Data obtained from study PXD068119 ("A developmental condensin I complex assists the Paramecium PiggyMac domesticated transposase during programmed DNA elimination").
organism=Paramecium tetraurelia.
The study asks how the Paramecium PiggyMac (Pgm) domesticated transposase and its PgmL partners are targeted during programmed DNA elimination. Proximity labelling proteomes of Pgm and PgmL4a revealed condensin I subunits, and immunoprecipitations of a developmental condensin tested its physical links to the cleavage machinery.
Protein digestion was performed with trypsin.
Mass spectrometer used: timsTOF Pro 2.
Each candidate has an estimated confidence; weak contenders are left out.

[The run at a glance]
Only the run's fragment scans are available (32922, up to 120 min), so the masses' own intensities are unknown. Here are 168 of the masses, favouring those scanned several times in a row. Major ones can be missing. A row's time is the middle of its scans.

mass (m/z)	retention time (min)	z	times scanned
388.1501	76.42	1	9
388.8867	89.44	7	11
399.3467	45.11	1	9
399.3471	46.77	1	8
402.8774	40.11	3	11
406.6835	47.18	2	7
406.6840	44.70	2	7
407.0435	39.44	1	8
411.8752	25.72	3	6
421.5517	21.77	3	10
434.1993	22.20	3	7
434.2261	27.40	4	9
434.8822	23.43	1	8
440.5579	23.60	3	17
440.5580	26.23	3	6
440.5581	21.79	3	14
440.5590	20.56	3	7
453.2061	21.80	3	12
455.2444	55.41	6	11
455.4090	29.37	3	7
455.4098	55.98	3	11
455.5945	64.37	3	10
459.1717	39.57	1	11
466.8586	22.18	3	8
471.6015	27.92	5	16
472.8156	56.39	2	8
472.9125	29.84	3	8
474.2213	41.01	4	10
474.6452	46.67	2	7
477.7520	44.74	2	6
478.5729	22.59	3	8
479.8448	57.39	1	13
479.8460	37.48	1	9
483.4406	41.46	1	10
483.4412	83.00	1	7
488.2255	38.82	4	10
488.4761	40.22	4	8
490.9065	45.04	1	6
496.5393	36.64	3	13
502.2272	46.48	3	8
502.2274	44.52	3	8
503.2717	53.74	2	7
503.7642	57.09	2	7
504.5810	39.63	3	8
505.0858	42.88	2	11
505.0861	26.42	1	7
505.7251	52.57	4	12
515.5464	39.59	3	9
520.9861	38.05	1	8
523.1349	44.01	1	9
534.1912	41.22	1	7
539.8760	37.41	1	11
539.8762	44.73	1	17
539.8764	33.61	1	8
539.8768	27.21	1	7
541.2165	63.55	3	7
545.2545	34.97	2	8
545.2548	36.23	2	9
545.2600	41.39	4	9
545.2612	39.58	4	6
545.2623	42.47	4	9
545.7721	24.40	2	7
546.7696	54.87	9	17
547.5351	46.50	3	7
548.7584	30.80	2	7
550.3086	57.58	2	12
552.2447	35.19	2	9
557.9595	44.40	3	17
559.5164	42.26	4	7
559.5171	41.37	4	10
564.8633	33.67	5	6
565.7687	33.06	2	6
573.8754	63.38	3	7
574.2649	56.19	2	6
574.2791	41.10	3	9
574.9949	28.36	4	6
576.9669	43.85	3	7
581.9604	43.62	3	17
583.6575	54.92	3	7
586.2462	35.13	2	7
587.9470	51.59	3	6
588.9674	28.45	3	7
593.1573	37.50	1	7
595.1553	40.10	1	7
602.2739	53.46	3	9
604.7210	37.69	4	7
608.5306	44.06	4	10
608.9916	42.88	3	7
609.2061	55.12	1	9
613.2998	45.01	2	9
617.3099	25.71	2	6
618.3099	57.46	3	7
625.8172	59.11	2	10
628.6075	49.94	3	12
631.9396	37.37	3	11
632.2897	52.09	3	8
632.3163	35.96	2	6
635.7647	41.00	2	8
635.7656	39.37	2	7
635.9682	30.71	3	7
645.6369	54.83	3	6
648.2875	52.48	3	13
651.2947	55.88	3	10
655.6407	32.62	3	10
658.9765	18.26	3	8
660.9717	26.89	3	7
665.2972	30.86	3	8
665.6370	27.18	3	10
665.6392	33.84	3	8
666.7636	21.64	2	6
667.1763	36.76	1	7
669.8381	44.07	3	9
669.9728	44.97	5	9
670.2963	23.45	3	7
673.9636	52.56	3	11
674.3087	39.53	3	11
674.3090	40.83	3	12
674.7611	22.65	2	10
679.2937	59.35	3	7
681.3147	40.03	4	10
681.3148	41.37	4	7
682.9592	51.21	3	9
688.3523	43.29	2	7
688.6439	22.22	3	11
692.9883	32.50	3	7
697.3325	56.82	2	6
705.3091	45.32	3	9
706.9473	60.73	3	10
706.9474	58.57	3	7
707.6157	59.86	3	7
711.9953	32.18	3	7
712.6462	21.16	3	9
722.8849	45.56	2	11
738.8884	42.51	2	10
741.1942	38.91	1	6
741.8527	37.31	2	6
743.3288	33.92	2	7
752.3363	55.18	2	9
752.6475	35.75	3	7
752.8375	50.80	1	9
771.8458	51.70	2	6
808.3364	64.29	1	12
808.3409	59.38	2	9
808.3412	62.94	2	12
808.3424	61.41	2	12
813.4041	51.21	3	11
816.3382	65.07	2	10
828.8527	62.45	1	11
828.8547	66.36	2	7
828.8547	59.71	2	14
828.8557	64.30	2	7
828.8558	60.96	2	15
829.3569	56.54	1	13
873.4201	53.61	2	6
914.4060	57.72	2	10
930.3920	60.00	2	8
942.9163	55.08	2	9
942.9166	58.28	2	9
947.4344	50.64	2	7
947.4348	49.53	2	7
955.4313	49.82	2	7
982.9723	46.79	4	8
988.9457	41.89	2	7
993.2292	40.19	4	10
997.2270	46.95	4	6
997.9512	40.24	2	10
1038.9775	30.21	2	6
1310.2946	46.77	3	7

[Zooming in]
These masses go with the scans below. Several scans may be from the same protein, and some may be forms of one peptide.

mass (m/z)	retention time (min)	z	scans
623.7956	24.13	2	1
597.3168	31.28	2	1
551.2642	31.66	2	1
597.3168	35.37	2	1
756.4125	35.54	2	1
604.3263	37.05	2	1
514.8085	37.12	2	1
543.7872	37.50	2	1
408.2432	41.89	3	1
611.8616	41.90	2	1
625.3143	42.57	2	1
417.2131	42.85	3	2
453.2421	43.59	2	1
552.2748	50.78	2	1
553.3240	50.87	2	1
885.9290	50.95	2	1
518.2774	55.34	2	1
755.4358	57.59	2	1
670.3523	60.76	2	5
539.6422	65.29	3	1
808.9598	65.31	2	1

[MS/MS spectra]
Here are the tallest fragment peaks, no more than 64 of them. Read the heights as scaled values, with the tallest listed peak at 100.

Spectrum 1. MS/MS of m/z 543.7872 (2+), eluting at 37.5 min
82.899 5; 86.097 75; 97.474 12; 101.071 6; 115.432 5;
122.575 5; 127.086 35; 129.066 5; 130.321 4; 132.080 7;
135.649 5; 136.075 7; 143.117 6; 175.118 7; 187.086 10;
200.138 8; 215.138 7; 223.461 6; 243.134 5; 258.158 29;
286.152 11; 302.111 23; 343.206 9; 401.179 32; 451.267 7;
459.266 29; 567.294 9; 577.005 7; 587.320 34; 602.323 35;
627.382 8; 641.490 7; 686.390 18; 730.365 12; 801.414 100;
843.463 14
What each peak is: 175.118: y1, 459.266: y5, 587.320: y6, 686.390: y7, 801.414: y8, 286.152: b2, 401.179: b3, 258.158: a2, 302.111: internal WD, 101.071: immonium Q
Ranking:
1) VWDVQGGVAR: 99%
From: Coronin (GSPATT00002623001, A0DQA6)

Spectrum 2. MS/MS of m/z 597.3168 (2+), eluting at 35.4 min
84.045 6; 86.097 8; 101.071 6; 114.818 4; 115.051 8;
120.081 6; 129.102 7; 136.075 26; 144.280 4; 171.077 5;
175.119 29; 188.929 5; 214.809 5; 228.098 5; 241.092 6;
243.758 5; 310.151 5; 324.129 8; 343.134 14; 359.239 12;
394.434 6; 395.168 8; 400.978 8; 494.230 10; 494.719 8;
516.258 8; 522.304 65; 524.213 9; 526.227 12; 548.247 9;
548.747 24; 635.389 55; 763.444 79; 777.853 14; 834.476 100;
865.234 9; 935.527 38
What each peak is: 175.119: y1, 359.239: y3, 522.304: y4, 635.389: y5, 763.444: y6, 834.476: y7, 935.527: y8, 115.051: b2, 241.092: b4-H2O, 84.045: immonium Q-NH3, 86.097: immonium L/I, 101.071: immonium Q, 136.075: immonium Y
Ranking:
1) GGGSTAQIYAIR: 99%
From: a variant or close relative of 40S ribosomal protein S16 (GSPATT00002153001, A0DG58)

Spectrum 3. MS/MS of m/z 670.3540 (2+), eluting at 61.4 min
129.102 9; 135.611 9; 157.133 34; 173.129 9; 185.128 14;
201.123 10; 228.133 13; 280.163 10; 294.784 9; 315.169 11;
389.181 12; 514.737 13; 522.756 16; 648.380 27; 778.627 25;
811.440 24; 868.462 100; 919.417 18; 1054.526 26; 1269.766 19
What each peak is: 648.380: y6, 811.440: y7, 868.462: y8, 1054.526: y10, 185.128: b2, 157.133: a2
Ranking:
1) ALTDAGYAGFVVR: 90%
From: 40S ribosomal protein S3 (GSPATT00020144001, A0DTU4)

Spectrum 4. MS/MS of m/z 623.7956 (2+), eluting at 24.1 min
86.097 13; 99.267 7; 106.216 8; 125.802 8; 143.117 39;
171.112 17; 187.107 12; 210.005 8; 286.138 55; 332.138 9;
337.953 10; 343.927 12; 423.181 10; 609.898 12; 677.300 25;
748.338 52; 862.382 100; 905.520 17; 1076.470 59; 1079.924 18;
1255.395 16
What each peak is: 677.300: y5, 748.338: y6, 862.382: y7, 1076.470: y9, 171.112: b2, 286.138: b3, 423.181: y7-NH3 2+, 143.117: a2
Ranking:
1) AVDVNAC[+57.0215]EVNR: 99%
From: Coronin (GSPATT00002623001, A0DQA6)

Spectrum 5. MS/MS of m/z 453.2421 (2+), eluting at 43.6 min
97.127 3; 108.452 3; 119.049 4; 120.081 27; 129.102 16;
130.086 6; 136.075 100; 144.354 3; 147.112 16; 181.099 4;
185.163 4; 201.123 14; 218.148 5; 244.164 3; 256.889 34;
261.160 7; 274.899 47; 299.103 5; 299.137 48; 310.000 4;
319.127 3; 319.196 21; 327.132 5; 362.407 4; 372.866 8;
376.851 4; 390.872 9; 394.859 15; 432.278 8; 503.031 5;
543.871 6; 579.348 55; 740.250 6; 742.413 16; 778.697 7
What each peak is: 147.112: y1, 218.148: y2, 319.196: y3, 432.278: y4, 579.348: y5, 742.413: y6, 327.132: b2, 129.102: y1-H2O, 130.086: y1-NH3, 201.123: y2-NH3, 299.137: a2, 261.160: internal FI, 120.081: immonium F, 136.075: immonium Y
Ranking:
1) YYFITAK: 99%
From: Obg-like ATPase 1 (GSPATT00020565001, A0DV36)

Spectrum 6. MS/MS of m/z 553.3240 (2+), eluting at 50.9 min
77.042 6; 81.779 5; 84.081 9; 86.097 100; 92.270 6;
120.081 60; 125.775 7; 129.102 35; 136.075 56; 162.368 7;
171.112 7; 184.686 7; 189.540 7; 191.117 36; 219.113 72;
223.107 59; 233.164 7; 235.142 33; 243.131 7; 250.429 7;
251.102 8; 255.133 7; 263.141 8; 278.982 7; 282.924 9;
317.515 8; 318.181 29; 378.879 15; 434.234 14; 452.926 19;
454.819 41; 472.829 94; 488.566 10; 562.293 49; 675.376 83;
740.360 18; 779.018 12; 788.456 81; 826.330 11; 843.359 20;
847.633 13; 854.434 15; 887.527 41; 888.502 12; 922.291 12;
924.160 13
What each peak is: 434.234: y4, 562.293: y5, 675.376: y6, 788.456: y7, 887.527: y8, 219.113: b2, 318.181: b3, 191.117: a2, 171.112: internal AV, 86.097: immonium L/I, 120.081: immonium F
Ranking:
1) FAVLLQTGTR: 98%
From: Uncharacterized protein (GSPATT00022158001, A0E122)

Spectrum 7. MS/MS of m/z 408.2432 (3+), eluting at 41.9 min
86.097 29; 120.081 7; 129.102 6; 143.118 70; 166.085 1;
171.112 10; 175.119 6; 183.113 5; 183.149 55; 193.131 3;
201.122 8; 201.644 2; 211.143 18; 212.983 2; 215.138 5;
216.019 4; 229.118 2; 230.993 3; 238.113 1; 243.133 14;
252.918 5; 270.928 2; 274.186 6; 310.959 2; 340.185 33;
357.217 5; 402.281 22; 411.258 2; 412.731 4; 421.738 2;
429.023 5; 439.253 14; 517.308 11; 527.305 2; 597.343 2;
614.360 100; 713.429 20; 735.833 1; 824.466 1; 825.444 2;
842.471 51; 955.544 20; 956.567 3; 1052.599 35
What each peak is: 175.119: y1, 274.186: y2, 402.281: y3, 201.644: y3 2+, 517.308: y4, 614.360: y5, 713.429: y6, 357.217: y6 2+, 842.471: y7, 421.738: y7 2+, 955.544: y8, 1052.599: y9, 171.112: b2, 193.131: y3-NH3 2+, 824.466: y7-H2O, 825.444: y7-NH3, 412.731: y7-H2O 2+, 143.118: a2, 183.149: internal IP-CO, 201.122: internal EV-CO, 211.143: internal IP, 215.138: internal IE-CO, 229.118: internal EV, 243.133: internal IE, 340.185: internal PIE, 439.253: internal PIEV, 86.097: immonium L/I
Ranking:
1) GIPIEVPDKVR: 99%
From: 40S ribosomal protein S3 (GSPATT00020144001, A0DTU4)

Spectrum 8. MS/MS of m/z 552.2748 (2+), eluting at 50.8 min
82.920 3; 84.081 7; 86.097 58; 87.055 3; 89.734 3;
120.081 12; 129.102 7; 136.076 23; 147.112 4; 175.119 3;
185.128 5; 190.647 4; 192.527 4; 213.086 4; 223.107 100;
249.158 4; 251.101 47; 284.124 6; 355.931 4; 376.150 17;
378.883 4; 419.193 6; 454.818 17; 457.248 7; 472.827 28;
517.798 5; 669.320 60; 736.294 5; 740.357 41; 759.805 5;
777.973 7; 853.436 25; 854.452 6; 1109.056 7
What each peak is: 147.112: y1, 457.248: y3, 669.320: y5, 740.357: y6, 853.436: y7, 251.101: b2, 129.102: y1-H2O, 223.107: a2, 185.128: internal IA, 213.086: internal PD, 284.124: internal APD, 376.150: internal PDY, 84.081: immonium K-NH3, 86.097: immonium L/I, 120.081: immonium F, 136.076: immonium Y
Ranking:
1) SYIAPDYFK: 98%
From: Uncharacterized protein (GSPATT00022616001, A0E2C7)

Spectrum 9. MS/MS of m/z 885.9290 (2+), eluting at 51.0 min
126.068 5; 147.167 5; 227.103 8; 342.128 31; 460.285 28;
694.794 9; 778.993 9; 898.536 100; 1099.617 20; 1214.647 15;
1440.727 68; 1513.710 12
What each peak is: 460.285: y4, 898.536: y8, 1099.617: y10, 1214.647: y11, 1440.727: y13, 227.103: internal PE, 342.128: internal PED
Ranking:
1) ENSPEDSNPELVATLR: 90%
From: Gamma carbonic anhydrase (GSPATT00034275001, A0C1Y1)

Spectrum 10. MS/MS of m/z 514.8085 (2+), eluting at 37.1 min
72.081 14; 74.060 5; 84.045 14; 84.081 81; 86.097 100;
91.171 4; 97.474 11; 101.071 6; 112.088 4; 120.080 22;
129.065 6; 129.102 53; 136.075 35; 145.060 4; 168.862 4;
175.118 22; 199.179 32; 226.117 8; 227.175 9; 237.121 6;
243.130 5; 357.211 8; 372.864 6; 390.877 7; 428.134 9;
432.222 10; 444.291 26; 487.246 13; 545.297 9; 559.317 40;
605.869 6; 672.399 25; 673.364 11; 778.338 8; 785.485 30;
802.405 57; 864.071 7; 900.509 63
What each peak is: 175.118: y1, 444.291: y4, 559.317: y5, 672.399: y6, 785.485: y7, 900.509: y8, 357.211: b3, 226.117: b2-H2O, 199.179: internal LI-CO, 227.175: internal LI, 72.081: immonium V, 84.081: immonium K-NH3, 86.097: immonium L/I, 112.088: immonium R-NH3
Ranking:
1) KDLIDVAVR: 99%
From: 40S ribosomal protein S3 (GSPATT00020144001, A0DTU4)

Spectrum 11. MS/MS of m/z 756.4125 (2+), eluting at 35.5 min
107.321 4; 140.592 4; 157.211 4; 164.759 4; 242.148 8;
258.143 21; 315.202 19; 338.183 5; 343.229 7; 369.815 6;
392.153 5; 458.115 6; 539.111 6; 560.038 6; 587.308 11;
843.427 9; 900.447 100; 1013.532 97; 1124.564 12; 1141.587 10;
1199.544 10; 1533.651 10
What each peak is: 315.202: y3, 587.308: y6, 843.427: y10, 900.447: y11, 1013.532: y12, 1141.587: y13, 258.143: b3, 1124.564: y13-NH3, 242.148: internal LQ
Ranking:
1) VGTLQLGGGAASNAPAK: 90%
From: Chromosome undetermined scaffold_11, whole genome shotgun sequence (GSPATT00003155001, A0BIU4)

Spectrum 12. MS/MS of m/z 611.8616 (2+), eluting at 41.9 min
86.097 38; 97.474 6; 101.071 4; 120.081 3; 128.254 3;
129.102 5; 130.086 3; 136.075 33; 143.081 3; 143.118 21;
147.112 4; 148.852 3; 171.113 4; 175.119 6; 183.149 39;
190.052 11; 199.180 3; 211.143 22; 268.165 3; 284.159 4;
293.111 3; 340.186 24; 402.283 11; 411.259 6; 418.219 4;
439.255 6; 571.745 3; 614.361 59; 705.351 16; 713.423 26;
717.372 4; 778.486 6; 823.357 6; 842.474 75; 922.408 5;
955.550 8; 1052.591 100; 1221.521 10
The same neutral mass as scan 7, at another charge and at about the same time. Recurring here: scan 7's b2, y1, y3, y5, y6, y7, y8 and y9.
What each peak is: 175.119: y1, 402.283: y3, 614.361: y5, 713.423: y6, 842.474: y7, 955.550: y8, 1052.591: y9, 171.113: b2, 268.165: b3, 143.118: a2, 183.149: internal IP-CO, 211.143: internal IP, 340.186: internal PIE, 439.255: internal PIEV, 86.097: immonium L/I
Ranking:
1) GIPIEVPDKVR: 99%
From: 40S ribosomal protein S3 (GSPATT00020144001, A0DTU4)

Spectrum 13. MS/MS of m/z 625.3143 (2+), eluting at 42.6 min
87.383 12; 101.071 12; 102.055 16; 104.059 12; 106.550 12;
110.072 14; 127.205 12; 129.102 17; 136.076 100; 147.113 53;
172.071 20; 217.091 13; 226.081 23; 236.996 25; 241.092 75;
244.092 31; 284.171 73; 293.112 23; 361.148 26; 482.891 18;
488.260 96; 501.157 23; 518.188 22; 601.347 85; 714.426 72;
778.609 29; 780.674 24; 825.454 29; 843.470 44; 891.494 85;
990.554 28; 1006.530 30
What each peak is: 147.113: y1, 284.171: y2, 488.260: y4, 601.347: y5, 714.426: y6, 843.470: y7, 1006.530: y8, 244.092: b2, 129.102: y1-H2O, 825.454: y7-H2O, 226.081: b2-H2O, 518.188: b4-H2O, 102.055: a1, 293.112: internal YE, 110.072: immonium H, 136.076: immonium Y
Ranking:
1) ENYELIGFHK: 99%
From: 40S ribosomal protein S29, putative (GSPATT00000294001, Q6BFZ7)

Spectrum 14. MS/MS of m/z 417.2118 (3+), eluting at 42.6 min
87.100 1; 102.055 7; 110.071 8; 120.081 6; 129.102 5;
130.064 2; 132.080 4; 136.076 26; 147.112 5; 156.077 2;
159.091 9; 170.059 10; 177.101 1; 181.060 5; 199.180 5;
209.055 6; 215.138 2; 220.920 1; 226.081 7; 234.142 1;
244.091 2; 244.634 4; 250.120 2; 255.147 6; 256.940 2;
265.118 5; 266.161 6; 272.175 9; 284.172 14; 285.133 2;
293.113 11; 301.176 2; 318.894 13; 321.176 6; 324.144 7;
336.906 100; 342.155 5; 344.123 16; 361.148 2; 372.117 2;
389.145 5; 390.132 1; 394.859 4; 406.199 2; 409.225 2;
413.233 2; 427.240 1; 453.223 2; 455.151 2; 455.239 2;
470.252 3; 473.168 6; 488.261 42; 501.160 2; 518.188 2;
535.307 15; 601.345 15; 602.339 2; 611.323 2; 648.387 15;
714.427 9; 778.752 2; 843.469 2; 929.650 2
Same neutral mass as scan 13, at another charge and at about the same time. Recurring here: that scan's b2, y1, y2, y4, y5, y6 and y7.
What each peak is: 147.112: y1, 284.172: y2, 488.261: y4, 244.634: y4 2+, 601.345: y5, 301.176: y5 2+, 714.427: y6, 843.469: y7, 244.091: b2, 129.102: y1-H2O, 266.161: y2-H2O, 470.252: y4-H2O, 413.233: y7-H2O 2+, 226.081: b2-H2O, 389.145: b3-H2O, 390.132: b3-NH3, 518.188: b4-H2O, 102.055: a1, 342.155: internal GFH, 406.199: internal YEL, 455.239: internal IGFH, 110.071: immonium H, 120.081: immonium F, 136.076: immonium Y
Ranking:
1) ENYELIGFHK: 99%
From: 40S ribosomal protein S29, putative (GSPATT00000294001, Q6BFZ7)

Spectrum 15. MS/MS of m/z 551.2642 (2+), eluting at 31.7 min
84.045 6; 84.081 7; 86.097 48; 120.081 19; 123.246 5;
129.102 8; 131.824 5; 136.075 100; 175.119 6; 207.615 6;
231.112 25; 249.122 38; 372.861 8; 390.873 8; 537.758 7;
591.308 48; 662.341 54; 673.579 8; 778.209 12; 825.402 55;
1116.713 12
What each peak is: 175.119: y1, 591.308: y5, 662.341: y6, 825.402: y7, 249.122: a2, 84.045: immonium E-H2O, 120.081: immonium F, 136.075: immonium Y
Ranking:
1) EFYASETVR: 98%
From: Uncharacterized protein (GSPATT00022158001, A0E122)

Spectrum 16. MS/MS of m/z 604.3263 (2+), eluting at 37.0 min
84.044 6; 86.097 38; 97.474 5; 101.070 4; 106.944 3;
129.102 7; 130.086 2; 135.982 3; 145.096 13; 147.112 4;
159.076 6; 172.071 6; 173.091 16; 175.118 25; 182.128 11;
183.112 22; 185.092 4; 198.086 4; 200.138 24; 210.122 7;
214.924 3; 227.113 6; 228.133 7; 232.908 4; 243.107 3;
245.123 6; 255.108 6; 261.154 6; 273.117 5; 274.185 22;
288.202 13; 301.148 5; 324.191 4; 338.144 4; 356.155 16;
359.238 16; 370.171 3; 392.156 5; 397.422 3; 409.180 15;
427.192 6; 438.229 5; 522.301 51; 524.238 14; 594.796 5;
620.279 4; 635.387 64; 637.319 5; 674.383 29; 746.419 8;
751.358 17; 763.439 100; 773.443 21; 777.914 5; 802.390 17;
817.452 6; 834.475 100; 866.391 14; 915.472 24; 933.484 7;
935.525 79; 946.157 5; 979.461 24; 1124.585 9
What each peak is: 175.118: y1, 288.202: y2, 359.238: y3, 522.301: y4, 635.387: y5, 763.439: y6, 834.475: y7, 935.525: y8, 172.071: b3, 273.117: b4, 746.419: y6-NH3, 817.452: y7-NH3, 255.108: b4-H2O, 356.155: b5-H2O, 427.192: b6-H2O, 245.123: a4, 145.096: internal TA-CO, 159.076: internal GT, 173.091: internal TA, 301.148: internal TAQ, 84.044: immonium Q-NH3, 86.097: immonium L/I, 101.070: immonium Q
Ranking:
1) GGGTTAQIYAIR: 99%
From: a variant or close relative of 40S ribosomal protein S16 (GSPATT00002153001, A0DG58)

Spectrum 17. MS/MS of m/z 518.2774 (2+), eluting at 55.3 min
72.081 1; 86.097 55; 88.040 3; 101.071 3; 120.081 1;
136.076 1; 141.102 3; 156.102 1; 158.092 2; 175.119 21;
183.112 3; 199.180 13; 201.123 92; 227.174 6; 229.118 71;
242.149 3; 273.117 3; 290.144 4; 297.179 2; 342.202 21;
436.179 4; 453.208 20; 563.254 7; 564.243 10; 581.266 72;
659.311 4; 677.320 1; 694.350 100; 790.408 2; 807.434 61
What each peak is: 175.119: y1, 290.144: y2, 453.208: y3, 581.266: y4, 694.350: y5, 807.434: y6, 229.118: b2, 342.202: b3, 158.092: y1-NH3, 273.117: y2-NH3, 436.179: y3-NH3, 563.254: y4-H2O, 564.243: y4-NH3, 677.320: y5-NH3, 790.408: y6-NH3, 88.040: a1, 201.123: a2, 199.180: internal LL-CO, 227.174: internal LL, 242.149: internal LQ, 86.097: immonium L/I, 101.071: immonium Q, 136.076: immonium Y
Ranking:
1) DLLLQYDR: 99%
From: 40S ribosomal protein S16 (GSPATT00002153001, A0DG58)

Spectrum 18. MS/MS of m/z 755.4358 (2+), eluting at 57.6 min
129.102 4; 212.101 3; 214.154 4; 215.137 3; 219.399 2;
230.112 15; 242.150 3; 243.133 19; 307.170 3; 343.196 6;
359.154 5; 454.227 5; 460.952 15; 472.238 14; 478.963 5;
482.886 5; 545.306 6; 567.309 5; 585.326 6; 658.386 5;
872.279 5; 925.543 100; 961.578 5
What each peak is: 545.306: y5, 658.386: y6, 925.543: y9, 243.133: b2, 472.238: b4, 585.326: b5, 129.102: y1-H2O, 454.227: b4-H2O, 567.309: b5-H2O, 215.137: a2, 212.101: internal TQ-H2O, 214.154: internal QL-CO, 230.112: internal TQ, 242.150: internal QL, 343.196: internal TQL, 359.154: internal ETQ
Ranking:
1) LETQLPAVLAQQAK: 90%
From: Uncharacterized protein (GSPATT00022158001, A0E122)

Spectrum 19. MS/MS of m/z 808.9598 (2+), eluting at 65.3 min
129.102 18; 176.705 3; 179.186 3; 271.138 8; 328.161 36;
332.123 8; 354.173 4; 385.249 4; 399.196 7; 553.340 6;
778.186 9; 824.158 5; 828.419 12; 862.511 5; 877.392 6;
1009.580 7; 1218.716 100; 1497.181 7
What each peak is: 385.249: y3, 553.340: y5, 1218.716: y11, 271.138: b2, 328.161: b3, 399.196: b4, 862.511: y8-NH3, 129.102: a1
Ranking:
1) [+57.0215]-VNGAPIELVNPAPLR: 40%
From: 40S ribosomal protein S16 (GSPATT00002153001, A0DG58), if the peptide is right

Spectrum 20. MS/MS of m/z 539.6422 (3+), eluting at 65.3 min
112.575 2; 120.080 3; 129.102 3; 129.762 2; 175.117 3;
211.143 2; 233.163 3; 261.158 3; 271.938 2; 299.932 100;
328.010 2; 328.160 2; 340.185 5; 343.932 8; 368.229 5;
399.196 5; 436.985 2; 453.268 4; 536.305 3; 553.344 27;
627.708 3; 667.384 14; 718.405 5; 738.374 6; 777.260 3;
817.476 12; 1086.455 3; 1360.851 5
What each peak is: 175.117: y1, 553.344: y5, 667.384: y6, 328.160: b3, 399.196: b4, 738.374: b7, 368.229: y3-NH3, 129.102: a1, 340.185: internal PIE, 453.268: internal PIEL
Ranking:
1) [+57.0215]-VNGAPIELVNPAPLR: 40%
From: 40S ribosomal protein S16 (GSPATT00002153001, A0DG58), if the peptide is right

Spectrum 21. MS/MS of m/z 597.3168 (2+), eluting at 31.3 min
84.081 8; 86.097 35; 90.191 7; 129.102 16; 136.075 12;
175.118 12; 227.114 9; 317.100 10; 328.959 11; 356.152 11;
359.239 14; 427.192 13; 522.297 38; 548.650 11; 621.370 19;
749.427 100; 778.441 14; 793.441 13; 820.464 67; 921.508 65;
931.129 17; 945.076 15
What each peak is: 175.118: y1, 359.239: y3, 522.297: y4, 621.370: y5, 749.427: y6, 820.464: y7, 921.508: y8, 356.152: b5-H2O, 427.192: b6-H2O, 86.097: immonium L/I, 136.075: immonium Y
Ranking:
1) GGGTTAQVYAIR: 99%
From: 40S ribosomal protein S16 (GSPATT00002153001, A0DG58)

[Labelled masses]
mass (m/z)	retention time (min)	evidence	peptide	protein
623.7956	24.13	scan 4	AVDVNAC[+57.0215]EVNR	Coronin (A0DQA6)
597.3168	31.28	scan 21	GGGTTAQVYAIR	40S ribosomal protein S16 (A0DG58)
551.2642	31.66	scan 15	EFYASETVR	Uncharacterized protein (A0E122)
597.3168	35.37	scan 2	GGGSTAQIYAIR	a variant or close relative of 40S ribosomal protein S16 (A0DG58)
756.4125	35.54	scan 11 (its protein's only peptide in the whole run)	VGTLQLGGGAASNAPAK	Chromosome undetermined scaffold_11, whole genome shotgun sequence (A0BIU4) (rests on one peptide)
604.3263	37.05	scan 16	GGGTTAQIYAIR	a variant or close relative of 40S ribosomal protein S16 (A0DG58)
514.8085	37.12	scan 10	KDLIDVAVR	40S ribosomal protein S3 (A0DTU4)
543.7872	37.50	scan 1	VWDVQGGVAR	Coronin (A0DQA6)
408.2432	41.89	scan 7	GIPIEVPDKVR	40S ribosomal protein S3 (A0DTU4)
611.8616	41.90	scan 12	GIPIEVPDKVR	40S ribosomal protein S3 (A0DTU4)
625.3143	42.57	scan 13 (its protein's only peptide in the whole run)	ENYELIGFHK	40S ribosomal protein S29, putative (Q6BFZ7) (rests on one peptide)
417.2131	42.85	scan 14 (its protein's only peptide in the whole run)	ENYELIGFHK	40S ribosomal protein S29, putative (Q6BFZ7) (rests on one peptide)
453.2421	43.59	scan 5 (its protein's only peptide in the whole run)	YYFITAK	Obg-like ATPase 1 (A0DV36) (rests on one peptide)
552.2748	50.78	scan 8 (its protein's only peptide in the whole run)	SYIAPDYFK	Uncharacterized protein (A0E2C7) (rests on one peptide)
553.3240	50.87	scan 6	FAVLLQTGTR	Uncharacterized protein (A0E122)
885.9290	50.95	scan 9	ENSPEDSNPELVATLR	Gamma carbonic anhydrase (A0C1Y1)
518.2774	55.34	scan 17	DLLLQYDR	40S ribosomal protein S16 (A0DG58)
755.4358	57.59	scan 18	LETQLPAVLAQQAK	Uncharacterized protein (A0E122)
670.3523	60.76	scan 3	ALTDAGYAGFVVR	40S ribosomal protein S3 (A0DTU4)
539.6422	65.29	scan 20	[+57.0215]-VNGAPIELVNPAPLR (only a guess)	40S ribosomal protein S16 (A0DG58), if the peptide is right
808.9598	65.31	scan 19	[+57.0215]-VNGAPIELVNPAPLR (only a guess)	40S ribosomal protein S16 (A0DG58), if the peptide is right

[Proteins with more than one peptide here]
- Scans 1 and 4: 2 peptides of Coronin (GSPATT00002623001, A0DQA6). These scans cover residues 149-158 and 312-322 of its 459 residues.
- Scans 2, 16, 17 and 21: 4 peptides of 40S ribosomal protein S16 (GSPATT00002153001, A0DG58) or of its close relatives. Scans 19 and 20 may belong here too.
- Scans 3, 7, 10 and 12: 3 peptides of 40S ribosomal protein S3 (GSPATT00020144001, A0DTU4). These scans cover residues 30-42, 167-175 and 201-211 of its 230 residues.
- Scans 6, 15 and 18: 3 peptides of Uncharacterized protein (GSPATT00022158001, A0E122). These scans cover residues 21-30, 266-279 and 303-311 of its 342 residues.